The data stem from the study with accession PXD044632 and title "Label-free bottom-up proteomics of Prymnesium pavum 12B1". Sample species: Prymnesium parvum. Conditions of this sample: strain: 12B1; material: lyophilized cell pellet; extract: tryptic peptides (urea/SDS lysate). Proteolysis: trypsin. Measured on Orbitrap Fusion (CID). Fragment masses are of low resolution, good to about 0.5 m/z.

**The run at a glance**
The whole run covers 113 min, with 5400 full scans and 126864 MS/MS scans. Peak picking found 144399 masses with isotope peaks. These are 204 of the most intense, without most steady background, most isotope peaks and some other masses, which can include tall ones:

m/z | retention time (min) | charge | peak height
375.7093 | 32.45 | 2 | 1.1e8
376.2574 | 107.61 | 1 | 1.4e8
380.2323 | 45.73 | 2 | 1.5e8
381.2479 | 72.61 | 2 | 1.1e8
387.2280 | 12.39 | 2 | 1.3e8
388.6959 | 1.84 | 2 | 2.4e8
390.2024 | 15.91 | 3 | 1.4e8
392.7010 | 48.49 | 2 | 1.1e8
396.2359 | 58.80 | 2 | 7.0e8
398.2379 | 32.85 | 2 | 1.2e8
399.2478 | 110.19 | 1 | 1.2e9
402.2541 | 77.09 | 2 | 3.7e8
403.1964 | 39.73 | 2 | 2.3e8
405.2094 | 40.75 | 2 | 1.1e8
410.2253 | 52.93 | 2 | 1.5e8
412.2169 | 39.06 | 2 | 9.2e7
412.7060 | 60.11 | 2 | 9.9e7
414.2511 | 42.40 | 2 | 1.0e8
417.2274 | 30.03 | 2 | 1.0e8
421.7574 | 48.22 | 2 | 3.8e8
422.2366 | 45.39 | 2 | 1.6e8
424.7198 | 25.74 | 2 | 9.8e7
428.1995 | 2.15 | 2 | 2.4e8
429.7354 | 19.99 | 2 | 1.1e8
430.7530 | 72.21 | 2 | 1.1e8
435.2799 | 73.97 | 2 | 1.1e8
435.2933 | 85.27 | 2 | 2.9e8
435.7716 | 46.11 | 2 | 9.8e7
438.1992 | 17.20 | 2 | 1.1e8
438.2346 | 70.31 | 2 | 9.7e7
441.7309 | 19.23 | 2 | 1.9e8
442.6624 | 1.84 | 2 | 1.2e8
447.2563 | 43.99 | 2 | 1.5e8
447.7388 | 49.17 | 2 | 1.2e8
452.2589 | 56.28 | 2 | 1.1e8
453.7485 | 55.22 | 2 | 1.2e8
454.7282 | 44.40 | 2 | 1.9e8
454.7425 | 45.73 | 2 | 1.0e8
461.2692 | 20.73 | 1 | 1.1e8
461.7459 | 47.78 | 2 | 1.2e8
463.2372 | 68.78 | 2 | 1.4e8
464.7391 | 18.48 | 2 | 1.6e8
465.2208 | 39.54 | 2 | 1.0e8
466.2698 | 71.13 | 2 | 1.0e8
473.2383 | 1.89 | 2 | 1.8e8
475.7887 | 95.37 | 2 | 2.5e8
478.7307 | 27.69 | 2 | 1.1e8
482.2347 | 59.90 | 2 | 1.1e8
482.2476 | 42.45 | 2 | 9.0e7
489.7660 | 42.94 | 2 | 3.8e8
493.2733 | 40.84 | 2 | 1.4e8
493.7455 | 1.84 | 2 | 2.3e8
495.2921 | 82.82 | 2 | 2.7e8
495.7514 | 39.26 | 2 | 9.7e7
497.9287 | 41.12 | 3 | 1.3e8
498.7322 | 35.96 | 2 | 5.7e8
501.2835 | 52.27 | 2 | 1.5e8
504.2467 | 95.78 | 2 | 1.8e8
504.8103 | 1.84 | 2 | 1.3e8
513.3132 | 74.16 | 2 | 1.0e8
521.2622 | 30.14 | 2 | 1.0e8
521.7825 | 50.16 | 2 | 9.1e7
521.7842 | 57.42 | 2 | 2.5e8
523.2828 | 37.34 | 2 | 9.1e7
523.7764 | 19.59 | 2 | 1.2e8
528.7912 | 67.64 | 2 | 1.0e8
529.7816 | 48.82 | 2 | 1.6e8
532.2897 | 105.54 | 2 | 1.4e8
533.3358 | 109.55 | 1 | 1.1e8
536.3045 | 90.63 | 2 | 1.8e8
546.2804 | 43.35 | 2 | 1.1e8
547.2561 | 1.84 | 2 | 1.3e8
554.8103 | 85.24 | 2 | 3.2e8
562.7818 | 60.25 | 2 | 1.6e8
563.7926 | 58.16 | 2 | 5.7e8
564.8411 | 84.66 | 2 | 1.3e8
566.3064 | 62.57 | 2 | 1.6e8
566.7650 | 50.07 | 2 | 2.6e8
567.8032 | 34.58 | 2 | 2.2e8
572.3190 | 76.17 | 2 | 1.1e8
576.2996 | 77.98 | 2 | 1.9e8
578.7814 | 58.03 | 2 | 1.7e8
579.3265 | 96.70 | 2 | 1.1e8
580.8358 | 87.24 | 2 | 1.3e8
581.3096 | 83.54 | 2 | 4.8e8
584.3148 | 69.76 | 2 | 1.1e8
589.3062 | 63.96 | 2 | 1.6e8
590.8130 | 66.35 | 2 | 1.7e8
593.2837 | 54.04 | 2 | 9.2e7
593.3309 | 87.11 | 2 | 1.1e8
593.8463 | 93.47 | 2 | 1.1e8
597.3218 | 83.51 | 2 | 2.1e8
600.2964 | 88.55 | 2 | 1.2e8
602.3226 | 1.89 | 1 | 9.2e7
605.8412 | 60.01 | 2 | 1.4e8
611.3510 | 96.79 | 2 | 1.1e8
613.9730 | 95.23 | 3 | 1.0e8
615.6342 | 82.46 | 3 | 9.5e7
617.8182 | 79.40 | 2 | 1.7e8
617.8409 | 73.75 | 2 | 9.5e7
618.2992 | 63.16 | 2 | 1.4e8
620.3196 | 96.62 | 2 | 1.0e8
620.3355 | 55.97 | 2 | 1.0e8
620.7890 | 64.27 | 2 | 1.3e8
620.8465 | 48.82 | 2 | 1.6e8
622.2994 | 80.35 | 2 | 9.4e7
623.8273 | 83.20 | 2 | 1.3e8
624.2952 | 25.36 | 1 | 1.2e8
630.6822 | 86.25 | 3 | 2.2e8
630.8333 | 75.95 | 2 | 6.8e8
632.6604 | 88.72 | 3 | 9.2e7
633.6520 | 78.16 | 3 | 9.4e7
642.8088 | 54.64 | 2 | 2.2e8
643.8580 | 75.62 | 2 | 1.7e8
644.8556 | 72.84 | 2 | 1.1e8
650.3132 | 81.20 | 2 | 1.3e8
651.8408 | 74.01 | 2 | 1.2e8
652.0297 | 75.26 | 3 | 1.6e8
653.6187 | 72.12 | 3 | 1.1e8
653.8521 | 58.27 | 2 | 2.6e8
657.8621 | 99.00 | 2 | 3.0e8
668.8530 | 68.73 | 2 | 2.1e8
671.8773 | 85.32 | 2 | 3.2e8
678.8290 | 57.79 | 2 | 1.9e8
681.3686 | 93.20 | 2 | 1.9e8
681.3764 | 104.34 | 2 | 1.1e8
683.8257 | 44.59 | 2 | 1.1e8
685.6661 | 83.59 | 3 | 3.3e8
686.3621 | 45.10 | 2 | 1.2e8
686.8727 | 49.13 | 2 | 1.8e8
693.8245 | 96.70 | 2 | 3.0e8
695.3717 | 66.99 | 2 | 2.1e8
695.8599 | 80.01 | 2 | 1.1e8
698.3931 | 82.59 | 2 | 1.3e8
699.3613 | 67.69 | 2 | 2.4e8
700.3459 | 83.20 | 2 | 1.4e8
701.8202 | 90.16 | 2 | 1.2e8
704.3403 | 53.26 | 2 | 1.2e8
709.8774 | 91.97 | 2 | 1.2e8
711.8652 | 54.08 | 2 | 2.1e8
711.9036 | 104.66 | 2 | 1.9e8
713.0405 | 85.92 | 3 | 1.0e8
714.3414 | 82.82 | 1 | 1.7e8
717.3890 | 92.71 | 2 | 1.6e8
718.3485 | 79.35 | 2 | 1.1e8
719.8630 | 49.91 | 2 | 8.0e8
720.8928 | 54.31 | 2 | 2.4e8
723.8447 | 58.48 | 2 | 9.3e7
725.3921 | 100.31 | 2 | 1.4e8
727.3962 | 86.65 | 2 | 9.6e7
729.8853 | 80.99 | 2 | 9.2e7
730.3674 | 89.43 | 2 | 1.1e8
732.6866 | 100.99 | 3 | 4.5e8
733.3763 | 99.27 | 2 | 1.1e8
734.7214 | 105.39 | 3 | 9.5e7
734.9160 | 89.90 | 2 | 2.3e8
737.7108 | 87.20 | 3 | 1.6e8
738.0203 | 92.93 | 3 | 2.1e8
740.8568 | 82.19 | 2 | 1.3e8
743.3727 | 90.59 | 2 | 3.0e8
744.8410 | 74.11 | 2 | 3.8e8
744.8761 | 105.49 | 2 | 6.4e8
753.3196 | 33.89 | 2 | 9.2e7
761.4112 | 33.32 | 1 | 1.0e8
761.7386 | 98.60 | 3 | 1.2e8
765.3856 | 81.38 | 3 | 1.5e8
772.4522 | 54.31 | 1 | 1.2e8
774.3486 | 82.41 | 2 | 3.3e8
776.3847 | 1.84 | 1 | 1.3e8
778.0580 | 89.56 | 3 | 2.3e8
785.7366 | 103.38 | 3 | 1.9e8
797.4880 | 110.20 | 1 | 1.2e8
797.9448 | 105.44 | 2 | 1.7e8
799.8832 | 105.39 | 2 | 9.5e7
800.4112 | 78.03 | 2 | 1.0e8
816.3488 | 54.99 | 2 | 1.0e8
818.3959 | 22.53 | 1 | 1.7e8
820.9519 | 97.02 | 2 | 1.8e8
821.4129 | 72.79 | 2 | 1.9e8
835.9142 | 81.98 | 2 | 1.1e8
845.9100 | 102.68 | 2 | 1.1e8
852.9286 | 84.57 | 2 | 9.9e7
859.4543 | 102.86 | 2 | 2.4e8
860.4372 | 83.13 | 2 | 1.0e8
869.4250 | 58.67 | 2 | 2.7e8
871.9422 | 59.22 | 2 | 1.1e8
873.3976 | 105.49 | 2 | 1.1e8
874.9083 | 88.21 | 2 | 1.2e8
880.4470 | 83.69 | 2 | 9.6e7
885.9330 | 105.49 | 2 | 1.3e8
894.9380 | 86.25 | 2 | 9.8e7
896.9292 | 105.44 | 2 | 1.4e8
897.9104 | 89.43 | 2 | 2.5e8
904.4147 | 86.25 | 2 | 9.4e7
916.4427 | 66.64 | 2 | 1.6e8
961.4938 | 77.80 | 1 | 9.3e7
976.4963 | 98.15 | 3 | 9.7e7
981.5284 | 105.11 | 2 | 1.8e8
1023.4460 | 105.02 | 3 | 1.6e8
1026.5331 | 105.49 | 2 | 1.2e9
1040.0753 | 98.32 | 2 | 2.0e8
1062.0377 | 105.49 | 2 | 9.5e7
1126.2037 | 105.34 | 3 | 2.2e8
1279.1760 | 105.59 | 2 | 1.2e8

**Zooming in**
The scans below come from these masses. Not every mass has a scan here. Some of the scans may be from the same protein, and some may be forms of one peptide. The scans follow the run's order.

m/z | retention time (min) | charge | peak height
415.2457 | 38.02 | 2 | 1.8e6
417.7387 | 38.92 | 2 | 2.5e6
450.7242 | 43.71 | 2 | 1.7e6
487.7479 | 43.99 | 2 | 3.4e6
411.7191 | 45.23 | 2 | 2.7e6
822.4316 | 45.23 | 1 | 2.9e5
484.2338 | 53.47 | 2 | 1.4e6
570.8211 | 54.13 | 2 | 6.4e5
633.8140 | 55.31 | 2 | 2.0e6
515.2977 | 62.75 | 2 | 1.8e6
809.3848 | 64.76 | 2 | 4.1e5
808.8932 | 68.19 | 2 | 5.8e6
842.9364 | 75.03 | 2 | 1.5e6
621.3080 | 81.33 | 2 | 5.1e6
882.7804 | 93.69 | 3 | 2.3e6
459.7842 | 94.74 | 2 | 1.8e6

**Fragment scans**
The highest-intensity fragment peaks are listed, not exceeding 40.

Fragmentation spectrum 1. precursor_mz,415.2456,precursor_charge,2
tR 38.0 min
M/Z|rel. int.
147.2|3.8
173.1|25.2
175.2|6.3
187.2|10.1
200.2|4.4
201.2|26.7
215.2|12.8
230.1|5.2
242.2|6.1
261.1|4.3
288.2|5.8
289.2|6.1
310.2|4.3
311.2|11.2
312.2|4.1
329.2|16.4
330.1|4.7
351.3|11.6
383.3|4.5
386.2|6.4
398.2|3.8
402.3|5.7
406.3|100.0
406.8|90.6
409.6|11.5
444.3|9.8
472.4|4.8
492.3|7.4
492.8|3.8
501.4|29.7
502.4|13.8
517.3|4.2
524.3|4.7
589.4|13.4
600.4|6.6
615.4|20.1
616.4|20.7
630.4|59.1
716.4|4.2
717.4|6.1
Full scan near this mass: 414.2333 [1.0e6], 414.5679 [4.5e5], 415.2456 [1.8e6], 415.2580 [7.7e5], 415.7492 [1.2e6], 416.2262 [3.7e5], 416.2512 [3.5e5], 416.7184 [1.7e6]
Best candidate: GATVGGVLR
Assignment confidence: confident, 99%
Protein: Uncharacterized protein (AB1Y20_017753, A0AB34JQB2)
Fragment ions: 175.2 is y1, 230.1 is b3, 288.2 is y2, 311.2 is b4-H2O, 329.2 is b4, 351.3 is y7 2+, 386.2 is b5, 406.3 is precursor-H2O 2+, 444.3 is y4, 501.4 is y5, 524.3 is b7-H2O, 600.4 is y6

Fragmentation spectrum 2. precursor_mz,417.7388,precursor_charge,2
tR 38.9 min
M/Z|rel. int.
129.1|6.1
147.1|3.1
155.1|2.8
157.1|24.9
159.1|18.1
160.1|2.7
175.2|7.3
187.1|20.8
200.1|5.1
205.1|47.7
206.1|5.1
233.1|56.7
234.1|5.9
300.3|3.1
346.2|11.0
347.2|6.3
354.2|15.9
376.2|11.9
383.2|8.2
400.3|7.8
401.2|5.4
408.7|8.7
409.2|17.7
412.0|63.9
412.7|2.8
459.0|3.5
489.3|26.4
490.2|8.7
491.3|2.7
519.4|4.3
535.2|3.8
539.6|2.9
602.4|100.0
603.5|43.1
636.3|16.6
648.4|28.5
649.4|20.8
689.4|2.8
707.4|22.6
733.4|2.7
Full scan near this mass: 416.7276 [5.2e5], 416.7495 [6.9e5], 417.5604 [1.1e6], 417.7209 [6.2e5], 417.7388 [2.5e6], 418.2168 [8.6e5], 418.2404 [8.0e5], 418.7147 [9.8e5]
Best candidate: TMLLTQK
Assignment confidence: confident, 99%
Protein: Acyl-CoA dehydrogenase (AB1Y20_015224, A0AB34JW50)
Fragment ions: 129.1 is y1-H2O, 147.1 is y1, 205.1 is a2, 233.1 is b2, 346.2 is b3, 376.2 is y3, 408.7 is precursor-H2O 2+, 489.3 is y4, 490.2 is y4 13C, 602.4 is y5, 603.5 is y5 13C, 733.4 is y6

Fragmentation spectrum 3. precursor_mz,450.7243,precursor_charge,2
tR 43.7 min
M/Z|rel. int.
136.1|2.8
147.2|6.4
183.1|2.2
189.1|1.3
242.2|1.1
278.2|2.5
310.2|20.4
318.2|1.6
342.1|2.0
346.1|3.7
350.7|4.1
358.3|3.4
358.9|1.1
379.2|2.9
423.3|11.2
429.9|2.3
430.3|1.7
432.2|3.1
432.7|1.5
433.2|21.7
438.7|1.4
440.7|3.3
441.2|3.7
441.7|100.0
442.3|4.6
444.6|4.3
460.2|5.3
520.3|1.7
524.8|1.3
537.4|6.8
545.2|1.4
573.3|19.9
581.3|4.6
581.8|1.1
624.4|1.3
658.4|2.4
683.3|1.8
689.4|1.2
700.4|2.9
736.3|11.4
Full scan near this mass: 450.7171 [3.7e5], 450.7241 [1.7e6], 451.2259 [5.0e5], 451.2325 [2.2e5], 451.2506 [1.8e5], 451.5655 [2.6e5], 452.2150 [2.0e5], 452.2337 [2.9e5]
Best candidate: EAYNLYK
Assignment confidence: confident, 99%
Protein: Acyl-CoA dehydrogenase (AB1Y20_015224, A0AB34JW50)
Fragment ions: 136.1 is immonium Y, 147.2 is y1, 183.1 is b2-H2O, 310.2 is y2, 346.1 is b3-H2O, 350.7 is y5 2+, 423.3 is y3, 441.7 is precursor-H2O 2+, 460.2 is b4-H2O, 537.4 is y4, 573.3 is b5-H2O, 700.4 is y5, 736.3 is b6-H2O

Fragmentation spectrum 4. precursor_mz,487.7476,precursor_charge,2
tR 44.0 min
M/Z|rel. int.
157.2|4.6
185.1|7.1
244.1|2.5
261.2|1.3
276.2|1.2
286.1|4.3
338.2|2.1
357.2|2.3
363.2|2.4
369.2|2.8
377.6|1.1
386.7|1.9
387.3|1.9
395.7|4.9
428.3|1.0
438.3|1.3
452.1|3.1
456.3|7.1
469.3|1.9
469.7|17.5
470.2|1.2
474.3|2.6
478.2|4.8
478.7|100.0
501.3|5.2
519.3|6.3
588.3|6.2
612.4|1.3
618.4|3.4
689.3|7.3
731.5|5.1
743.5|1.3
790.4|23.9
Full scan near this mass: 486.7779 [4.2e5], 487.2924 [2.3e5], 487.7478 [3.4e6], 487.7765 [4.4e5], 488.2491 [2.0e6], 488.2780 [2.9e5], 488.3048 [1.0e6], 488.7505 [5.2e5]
Best candidate: no reliable match

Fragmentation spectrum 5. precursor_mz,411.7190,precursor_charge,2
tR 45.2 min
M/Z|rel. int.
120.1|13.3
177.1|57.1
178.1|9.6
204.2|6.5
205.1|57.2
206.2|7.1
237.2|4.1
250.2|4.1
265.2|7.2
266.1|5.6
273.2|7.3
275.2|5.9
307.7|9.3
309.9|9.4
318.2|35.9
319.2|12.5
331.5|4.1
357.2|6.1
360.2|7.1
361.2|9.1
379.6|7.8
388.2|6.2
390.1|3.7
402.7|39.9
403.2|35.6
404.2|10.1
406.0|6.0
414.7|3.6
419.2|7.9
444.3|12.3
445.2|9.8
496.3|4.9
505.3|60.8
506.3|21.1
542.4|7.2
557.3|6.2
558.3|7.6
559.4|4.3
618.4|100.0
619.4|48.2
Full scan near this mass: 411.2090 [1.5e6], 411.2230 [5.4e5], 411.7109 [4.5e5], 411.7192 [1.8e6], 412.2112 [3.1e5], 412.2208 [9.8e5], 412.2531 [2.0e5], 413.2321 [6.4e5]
Best candidate: GFLTEAGK
Assignment confidence: confident, 99%
Protein: Acyl-CoA dehydrogenase (AB1Y20_015224, A0AB34JW50)
Fragment ions: 120.1 is immonium F, 177.1 is a2, 204.2 is y2, 205.1 is b2, 275.2 is y3, 309.9 is y6 2+, 318.2 is b3, 402.7 is precursor-H2O 2+, 404.2 is y4, 419.2 is b4, 505.3 is y5, 506.3 is y5 13C, 618.4 is y6

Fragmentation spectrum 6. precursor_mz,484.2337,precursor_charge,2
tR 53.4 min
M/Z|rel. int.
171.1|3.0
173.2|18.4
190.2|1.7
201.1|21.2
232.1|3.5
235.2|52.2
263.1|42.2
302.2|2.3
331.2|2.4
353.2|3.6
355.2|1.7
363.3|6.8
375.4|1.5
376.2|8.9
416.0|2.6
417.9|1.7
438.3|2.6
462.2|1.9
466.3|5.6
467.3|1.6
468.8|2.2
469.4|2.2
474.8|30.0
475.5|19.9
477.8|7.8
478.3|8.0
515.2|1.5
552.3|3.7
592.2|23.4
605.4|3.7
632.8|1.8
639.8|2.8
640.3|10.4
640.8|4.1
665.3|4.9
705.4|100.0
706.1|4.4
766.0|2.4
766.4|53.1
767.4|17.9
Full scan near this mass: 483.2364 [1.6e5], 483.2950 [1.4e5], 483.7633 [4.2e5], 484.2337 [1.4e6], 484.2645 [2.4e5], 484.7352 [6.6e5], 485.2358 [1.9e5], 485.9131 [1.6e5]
Best candidate: YVLNDMGR
Assignment confidence: confident, 99%
Protein: Uncharacterized protein (AB1Y20_017753, A0AB34JQB2)
Fragment ions: 232.1 is y2, 235.2 is a2, 263.1 is b2, 353.2 is y6 2+, 363.3 is y3, 376.2 is b3, 474.8 is precursor-H2O 2+, 478.3 is y4, 592.2 is y5, 605.4 is b5, 705.4 is y6

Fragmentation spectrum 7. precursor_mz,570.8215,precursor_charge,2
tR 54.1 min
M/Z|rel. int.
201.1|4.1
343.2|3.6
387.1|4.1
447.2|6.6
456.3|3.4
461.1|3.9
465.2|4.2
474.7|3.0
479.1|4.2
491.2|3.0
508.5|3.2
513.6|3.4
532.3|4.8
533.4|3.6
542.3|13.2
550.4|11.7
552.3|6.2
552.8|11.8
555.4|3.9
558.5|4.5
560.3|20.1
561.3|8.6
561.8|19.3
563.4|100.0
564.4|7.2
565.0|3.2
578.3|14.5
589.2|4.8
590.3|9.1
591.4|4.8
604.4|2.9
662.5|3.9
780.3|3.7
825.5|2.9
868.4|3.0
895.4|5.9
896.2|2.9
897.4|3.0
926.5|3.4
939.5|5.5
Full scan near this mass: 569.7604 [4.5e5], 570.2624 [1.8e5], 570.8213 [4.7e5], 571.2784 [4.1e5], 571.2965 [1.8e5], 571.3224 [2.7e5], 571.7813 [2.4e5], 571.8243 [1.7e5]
Best candidate: LTTYVPPPPR
Assignment confidence: fairly confident, 90%
Protein: Flavodoxin-like fold domain-containing protein (AB1Y20_009048, A0AB34K2Q6)
Fragment ions: 479.1 is b4, 550.4 is a5, 560.3 is b5-H2O, 561.3 is b5-H2O 13C, 561.8 is precursor-H2O 2+, 563.4 is y5, 564.4 is y5 13C, 578.3 is b5, 662.5 is y6, 825.5 is y7, 926.5 is y8

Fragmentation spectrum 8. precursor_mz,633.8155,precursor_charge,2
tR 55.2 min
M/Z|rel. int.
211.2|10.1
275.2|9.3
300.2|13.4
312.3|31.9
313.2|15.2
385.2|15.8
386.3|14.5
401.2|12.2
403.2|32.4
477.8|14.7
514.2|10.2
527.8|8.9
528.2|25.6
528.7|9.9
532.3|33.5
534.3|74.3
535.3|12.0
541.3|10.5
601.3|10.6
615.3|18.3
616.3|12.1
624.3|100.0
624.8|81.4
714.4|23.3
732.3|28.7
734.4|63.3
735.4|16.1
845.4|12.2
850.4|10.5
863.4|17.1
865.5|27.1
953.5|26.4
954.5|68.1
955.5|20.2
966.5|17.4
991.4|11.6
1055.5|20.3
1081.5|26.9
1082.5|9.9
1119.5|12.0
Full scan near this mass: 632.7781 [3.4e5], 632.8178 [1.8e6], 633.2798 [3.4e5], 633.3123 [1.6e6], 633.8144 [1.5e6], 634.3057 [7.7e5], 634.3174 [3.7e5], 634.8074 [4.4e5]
Best candidate: LADTMTVMQQK isolated at M+1
Assignment confidence: confident, 99%
Protein: Acyl-CoA dehydrogenase (AB1Y20_015224, A0AB34JW50)
Fragment ions: 275.2 is y2, 300.2 is b3, 385.2 is y3-H2O, 401.2 is b4, 403.2 is y3, 514.2 is b5-H2O, 532.3 is b5, 534.3 is y4, 535.3 is y4 13C, 541.3 is y9 2+, 615.3 is b6-H2O or y5-H2O, 624.3 is precursor-H2O 2+, 714.4 is b7-H2O, 732.3 is b7, 734.4 is y6, 735.4 is y6 13C, 845.4 is b8-H2O, 863.4 is b8, 865.5 is y7, 966.5 is y8, 991.4 is b9, 1081.5 is y9, 1082.5 is y9 13C, 1119.5 is b10

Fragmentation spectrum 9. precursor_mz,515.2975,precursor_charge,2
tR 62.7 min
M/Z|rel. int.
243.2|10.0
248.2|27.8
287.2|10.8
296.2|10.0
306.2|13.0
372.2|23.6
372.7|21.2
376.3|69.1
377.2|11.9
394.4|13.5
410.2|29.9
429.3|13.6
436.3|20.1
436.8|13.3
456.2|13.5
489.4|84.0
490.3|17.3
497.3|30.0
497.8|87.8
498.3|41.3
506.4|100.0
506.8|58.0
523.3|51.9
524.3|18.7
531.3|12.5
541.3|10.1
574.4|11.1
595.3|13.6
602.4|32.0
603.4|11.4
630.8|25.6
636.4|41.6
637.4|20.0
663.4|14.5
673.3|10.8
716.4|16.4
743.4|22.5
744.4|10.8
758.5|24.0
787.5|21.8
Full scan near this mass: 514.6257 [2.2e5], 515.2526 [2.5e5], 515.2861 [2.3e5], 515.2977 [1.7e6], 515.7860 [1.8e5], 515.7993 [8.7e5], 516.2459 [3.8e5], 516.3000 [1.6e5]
Best candidate: ELANLIQTK
Assignment confidence: confident, 99%
Protein: G domain-containing protein (AB1Y20_010042, A0AB34K2K5)
Fragment ions: 243.2 is b2, 248.2 is y2, 296.2 is b3-H2O, 376.3 is y3, 377.2 is y3 13C, 394.4 is y7 2+, 410.2 is b4-H2O, 489.4 is y4, 490.3 is y4 13C, 506.4 is precursor-H2O 2+, 523.3 is b5-H2O, 541.3 is b5, 602.4 is y5, 603.4 is y5 13C, 636.4 is b6-H2O, 716.4 is y6, 787.5 is y7

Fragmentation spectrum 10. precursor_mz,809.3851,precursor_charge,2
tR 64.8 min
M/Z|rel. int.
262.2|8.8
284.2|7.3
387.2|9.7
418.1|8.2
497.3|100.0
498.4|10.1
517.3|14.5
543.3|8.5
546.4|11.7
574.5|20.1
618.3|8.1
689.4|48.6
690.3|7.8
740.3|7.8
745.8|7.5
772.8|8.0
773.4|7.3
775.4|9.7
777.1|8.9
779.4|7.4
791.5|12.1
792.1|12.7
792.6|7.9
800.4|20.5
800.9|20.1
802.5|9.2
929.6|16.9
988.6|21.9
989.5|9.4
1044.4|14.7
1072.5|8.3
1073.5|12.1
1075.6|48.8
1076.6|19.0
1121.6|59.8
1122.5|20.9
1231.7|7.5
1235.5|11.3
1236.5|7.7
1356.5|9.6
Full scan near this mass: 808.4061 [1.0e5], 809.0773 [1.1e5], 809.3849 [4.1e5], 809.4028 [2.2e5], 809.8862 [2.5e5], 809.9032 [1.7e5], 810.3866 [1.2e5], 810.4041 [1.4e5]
Best candidate: VGDDGVSGELN[+0.9840]GVGVSR
Assignment confidence: confident, 99%
Protein: Acyl-CoA dehydrogenase (AB1Y20_015224, A0AB34JW50)
Fragment ions: 262.2 is y2, 387.2 is b4, 418.1 is y4, 517.3 is y5, 543.3 is b6, 574.5 is y6, 689.4 is y7, 690.3 is y7 13C, 800.4 is precursor-H2O 2+, 802.5 is y8, 929.6 is b10, 988.6 is y10, 989.5 is y10 13C, 1044.4 is b11, 1073.5 is a12, 1075.6 is y11, 1076.6 is y11 13C, 1231.7 is y13, 1356.5 is b15

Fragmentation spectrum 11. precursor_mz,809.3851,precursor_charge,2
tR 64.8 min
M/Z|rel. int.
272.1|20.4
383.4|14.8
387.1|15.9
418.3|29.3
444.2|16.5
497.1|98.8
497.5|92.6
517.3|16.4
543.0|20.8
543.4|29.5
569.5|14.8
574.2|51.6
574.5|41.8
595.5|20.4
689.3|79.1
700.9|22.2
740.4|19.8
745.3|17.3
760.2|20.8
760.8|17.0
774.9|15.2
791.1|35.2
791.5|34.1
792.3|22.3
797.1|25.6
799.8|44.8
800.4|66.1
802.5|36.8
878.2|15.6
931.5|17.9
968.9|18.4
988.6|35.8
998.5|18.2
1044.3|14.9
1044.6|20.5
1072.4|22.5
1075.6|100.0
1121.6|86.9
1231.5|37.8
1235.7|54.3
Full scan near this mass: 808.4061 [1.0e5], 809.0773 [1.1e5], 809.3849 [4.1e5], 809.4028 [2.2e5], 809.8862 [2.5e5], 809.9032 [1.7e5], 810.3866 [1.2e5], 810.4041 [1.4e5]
Same precursor as scan 10 and at about the same time. The peaks in common include scan 10's y4, y5, y6, y7, y8, y10, y11 and y13.
Best candidate: VGDDGVSGELN[+0.9840]GVGVSR
Assignment confidence: confident, 99%
Protein: Acyl-CoA dehydrogenase (AB1Y20_015224, A0AB34JW50)
Fragment ions: 272.1 is b3, 387.1 is b4, 418.3 is y4, 444.2 is b5, 517.3 is y5, 543.4 is b6, 574.2 is y6, 689.3 is y7, 760.2 is y16 2+, 800.4 is precursor-H2O 2+, 802.5 is y8, 931.5 is y9, 988.6 is y10, 1044.6 is b11, 1075.6 is y11, 1231.5 is y13

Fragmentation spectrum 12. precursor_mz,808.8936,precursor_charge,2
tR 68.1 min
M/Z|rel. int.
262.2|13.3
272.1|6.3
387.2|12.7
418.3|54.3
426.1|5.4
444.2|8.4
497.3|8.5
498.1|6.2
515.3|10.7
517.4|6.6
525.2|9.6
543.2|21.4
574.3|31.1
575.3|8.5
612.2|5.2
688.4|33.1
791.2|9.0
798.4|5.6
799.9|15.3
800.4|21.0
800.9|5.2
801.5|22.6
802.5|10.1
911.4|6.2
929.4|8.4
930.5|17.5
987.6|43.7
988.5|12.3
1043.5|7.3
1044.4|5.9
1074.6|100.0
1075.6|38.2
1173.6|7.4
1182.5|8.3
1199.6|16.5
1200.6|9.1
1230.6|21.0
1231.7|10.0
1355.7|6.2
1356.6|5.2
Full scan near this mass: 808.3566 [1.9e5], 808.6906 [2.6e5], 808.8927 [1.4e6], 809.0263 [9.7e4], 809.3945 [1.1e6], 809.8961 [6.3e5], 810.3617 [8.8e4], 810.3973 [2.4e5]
Against scan 10, the neutral mass is about 0.98 Da lighter. Recurring here: that scan's b4, b6, b10, y2, y4, y5 and y6.
Best candidate: VGDDGVSGELNGVGVSR
Assignment confidence: confident, 99%
Protein: Acyl-CoA dehydrogenase (AB1Y20_015224, A0AB34JW50)
Fragment ions: 262.2 is y2, 272.1 is b3, 387.2 is b4, 418.3 is y4, 426.1 is b5-H2O, 444.2 is b5, 515.3 is a6, 517.4 is y5, 525.2 is b6-H2O, 543.2 is b6, 574.3 is y6, 575.3 is y6 13C, 612.2 is b7-H2O, 688.4 is y7, 798.4 is b9-H2O, 799.9 is precursor-H2O 2+, 801.5 is y8, 802.5 is y8 13C, 911.4 is b10-H2O, 929.4 is b10, 930.5 is y9, 987.6 is y10, 988.5 is y10 13C, 1043.5 is b11, 1044.4 is b11 13C, 1074.6 is y11, 1075.6 is y11 13C, 1173.6 is y12, 1182.5 is b13-NH3, 1199.6 is b13, 1200.6 is b13 13C, 1230.6 is y13, 1231.7 is y13 13C, 1355.7 is b15, 1356.6 is b15 13C

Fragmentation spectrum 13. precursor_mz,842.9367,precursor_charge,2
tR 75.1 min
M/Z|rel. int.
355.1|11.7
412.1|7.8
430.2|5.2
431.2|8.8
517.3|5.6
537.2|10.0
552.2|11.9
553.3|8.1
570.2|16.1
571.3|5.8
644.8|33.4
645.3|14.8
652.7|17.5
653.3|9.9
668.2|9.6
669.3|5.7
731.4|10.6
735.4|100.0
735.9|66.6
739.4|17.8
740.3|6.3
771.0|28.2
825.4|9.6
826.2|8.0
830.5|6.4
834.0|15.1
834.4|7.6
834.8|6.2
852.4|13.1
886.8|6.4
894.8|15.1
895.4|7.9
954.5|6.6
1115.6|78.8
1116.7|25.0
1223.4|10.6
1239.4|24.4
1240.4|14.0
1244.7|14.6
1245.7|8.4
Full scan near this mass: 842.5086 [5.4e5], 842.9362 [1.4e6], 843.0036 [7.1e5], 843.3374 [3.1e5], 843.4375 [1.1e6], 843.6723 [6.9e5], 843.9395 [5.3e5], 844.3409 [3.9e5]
Best candidate: GSAPQEPTSVTEQILK
Assignment confidence: fairly confident, 90%
Protein: G domain-containing protein (AB1Y20_010042, A0AB34K2K5)
Fragment ions: 355.1 is y3-H2O, 552.2 is b6-H2O, 570.2 is b6, 571.3 is b6 13C, 731.4 is y6, 735.4 is y13 2+, 771.0 is y14 2+, 830.5 is y7, 834.0 is precursor-H2O 2+, 954.5 is b10, 1115.6 is y10, 1116.7 is y10 13C, 1244.7 is y11, 1245.7 is y11 13C

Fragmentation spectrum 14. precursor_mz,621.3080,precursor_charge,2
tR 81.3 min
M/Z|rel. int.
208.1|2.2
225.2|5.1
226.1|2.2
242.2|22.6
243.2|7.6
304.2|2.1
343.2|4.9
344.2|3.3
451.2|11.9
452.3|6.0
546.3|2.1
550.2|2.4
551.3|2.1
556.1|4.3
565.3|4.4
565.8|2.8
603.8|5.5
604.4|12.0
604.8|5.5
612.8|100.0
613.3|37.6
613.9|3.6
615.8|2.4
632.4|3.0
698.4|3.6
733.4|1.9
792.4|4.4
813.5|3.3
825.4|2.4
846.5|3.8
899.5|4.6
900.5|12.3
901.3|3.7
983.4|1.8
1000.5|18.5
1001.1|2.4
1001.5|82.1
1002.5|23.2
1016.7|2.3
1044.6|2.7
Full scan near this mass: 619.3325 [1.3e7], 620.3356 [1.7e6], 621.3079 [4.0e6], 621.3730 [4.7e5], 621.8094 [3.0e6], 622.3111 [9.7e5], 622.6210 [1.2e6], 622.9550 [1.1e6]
Best candidate: IQTSDFVFER
Assignment confidence: confident, 99%
Protein: Acyl-CoA dehydrogenase (AB1Y20_015224, A0AB34JW50)
Fragment ions: 225.2 is b2-NH3, 242.2 is b2, 304.2 is y2, 343.2 is b3, 451.2 is y3, 550.2 is y4, 899.5 is y7, 983.4 is y8-NH3, 1000.5 is y8

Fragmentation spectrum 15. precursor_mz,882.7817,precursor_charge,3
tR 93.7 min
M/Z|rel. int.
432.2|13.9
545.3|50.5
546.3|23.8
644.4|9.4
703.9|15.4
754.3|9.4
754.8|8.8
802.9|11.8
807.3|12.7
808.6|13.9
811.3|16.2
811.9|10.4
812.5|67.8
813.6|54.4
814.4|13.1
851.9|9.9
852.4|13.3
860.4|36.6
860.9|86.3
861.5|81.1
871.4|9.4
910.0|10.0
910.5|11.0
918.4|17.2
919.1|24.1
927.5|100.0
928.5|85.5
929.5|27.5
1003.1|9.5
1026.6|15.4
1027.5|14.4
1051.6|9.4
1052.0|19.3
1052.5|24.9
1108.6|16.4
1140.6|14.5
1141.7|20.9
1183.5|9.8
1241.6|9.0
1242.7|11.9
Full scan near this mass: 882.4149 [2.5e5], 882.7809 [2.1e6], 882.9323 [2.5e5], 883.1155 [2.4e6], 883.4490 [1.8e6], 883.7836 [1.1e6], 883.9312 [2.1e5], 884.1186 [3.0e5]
Best candidate: AVLSAHDLPEDSGLTNVDPAVLQER
Assignment confidence: fairly confident, 90%
Protein: Uncharacterized protein (AB1Y20_017753, A0AB34JQB2)
Fragment ions: 432.2 is y3, 545.3 is y4, 546.3 is y4 13C, 644.4 is y5, 807.3 is y15 2+ or b8, 811.3 is b16 2+, 812.5 is y7, 860.9 is b17 2+, 910.5 is y8-NH3, 918.4 is b18 2+, 927.5 is y8, 1026.6 is y9, 1052.0 is b21 2+, 1140.6 is y10, 1241.6 is y11

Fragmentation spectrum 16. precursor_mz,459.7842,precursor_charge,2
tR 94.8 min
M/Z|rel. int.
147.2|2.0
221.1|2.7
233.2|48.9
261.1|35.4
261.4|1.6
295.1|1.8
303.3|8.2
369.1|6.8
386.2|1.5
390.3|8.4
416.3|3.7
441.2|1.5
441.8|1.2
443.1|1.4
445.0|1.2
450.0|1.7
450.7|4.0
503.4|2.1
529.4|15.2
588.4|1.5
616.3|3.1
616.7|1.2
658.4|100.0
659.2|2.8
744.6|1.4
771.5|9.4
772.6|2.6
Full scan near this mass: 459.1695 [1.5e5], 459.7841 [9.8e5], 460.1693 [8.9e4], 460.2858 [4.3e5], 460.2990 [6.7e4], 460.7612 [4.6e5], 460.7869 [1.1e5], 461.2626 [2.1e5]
Best candidate: FLELLGVK
Assignment confidence: confident, 99%
Protein: Uncharacterized protein (AB1Y20_017753, A0AB34JQB2)
Fragment ions: 147.2 is y1, 233.2 is a2, 261.1 is b2, 303.3 is y3, 390.3 is b3, 416.3 is y4, 450.7 is precursor-H2O 2+, 503.4 is b4, 529.4 is y5, 616.3 is b5, 658.4 is y6, 771.5 is y7

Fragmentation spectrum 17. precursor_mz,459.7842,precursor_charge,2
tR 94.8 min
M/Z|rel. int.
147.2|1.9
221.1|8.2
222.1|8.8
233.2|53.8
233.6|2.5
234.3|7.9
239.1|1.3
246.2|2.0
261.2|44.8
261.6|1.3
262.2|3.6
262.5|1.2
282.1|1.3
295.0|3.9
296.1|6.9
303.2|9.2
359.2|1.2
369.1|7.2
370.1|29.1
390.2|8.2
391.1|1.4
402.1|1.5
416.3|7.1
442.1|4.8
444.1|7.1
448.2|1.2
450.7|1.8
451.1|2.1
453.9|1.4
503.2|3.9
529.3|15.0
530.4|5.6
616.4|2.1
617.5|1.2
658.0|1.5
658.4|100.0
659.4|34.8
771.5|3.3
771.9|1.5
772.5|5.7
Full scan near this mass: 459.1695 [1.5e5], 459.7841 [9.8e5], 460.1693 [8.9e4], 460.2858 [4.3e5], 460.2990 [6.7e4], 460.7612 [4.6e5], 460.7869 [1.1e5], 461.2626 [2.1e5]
Same precursor as scan 16 and at about the same time. Recurring here: scan 16's b3, b4, b5, y3, y4, y5, y6 and y7.
Best candidate: FLELLGVK
Assignment confidence: confident, 99%
Protein: Uncharacterized protein (AB1Y20_017753, A0AB34JQB2)
Fragment ions: 233.2 is a2, 246.2 is y2, 261.2 is b2, 303.2 is y3, 390.2 is b3, 391.1 is b3 13C, 416.3 is y4, 503.2 is b4, 529.3 is y5, 530.4 is y5 13C, 616.4 is b5, 658.4 is y6, 659.4 is y6 13C, 771.5 is y7, 772.5 is b7

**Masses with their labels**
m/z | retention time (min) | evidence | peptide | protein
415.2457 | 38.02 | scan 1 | GATVGGVLR | Uncharacterized protein (A0AB34JQB2)
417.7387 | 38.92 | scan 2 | TMLLTQK | Acyl-CoA dehydrogenase (A0AB34JW50)
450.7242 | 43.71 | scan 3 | EAYNLYK | Acyl-CoA dehydrogenase (A0AB34JW50)
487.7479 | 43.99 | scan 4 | unlabelled | -
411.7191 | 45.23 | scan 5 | GFLTEAGK | Acyl-CoA dehydrogenase (A0AB34JW50)
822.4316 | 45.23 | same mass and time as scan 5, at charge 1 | GFLTEAGK | Acyl-CoA dehydrogenase (A0AB34JW50)
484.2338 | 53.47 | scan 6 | YVLNDMGR | Uncharacterized protein (A0AB34JQB2)
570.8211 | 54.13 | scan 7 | LTTYVPPPPR | Flavodoxin-like fold domain-containing protein (A0AB34K2Q6)
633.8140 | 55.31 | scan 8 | LADTMTVMQQK isolated at M+1 | Acyl-CoA dehydrogenase (A0AB34JW50)
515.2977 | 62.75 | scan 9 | ELANLIQTK | G domain-containing protein (A0AB34K2K5)
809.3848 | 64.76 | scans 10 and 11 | VGDDGVSGELN[+0.9840]GVGVSR | Acyl-CoA dehydrogenase (A0AB34JW50)
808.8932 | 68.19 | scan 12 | VGDDGVSGELNGVGVSR | Acyl-CoA dehydrogenase (A0AB34JW50)
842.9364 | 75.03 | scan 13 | GSAPQEPTSVTEQILK | G domain-containing protein (A0AB34K2K5)
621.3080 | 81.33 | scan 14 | IQTSDFVFER | Acyl-CoA dehydrogenase (A0AB34JW50)
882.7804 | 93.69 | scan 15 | AVLSAHDLPEDSGLTNVDPAVLQER | Uncharacterized protein (A0AB34JQB2)
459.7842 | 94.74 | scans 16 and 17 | FLELLGVK | Uncharacterized protein (A0AB34JQB2)

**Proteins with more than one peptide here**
- Scans 1, 6, 15, 16 and 17: 4 peptides of Uncharacterized protein (AB1Y20_017753, A0AB34JQB2). These scans cover residues 48-72, 75-82, 84-92 and 283-290 of its 449 residues.
- Scans 2, 3, 5, 8, 10, 11, 12 and 14: 6 peptides of Acyl-CoA dehydrogenase (AB1Y20_015224, A0AB34JW50). These scans cover residues 104-110, 260-276, 371-377, 393-403, 425-432 and 591-600 of its 633 residues.
- Scans 9 and 13: 2 peptides of G domain-containing protein (AB1Y20_010042, A0AB34K2K5). These scans cover residues 10-25 and 440-448 of its 475 residues.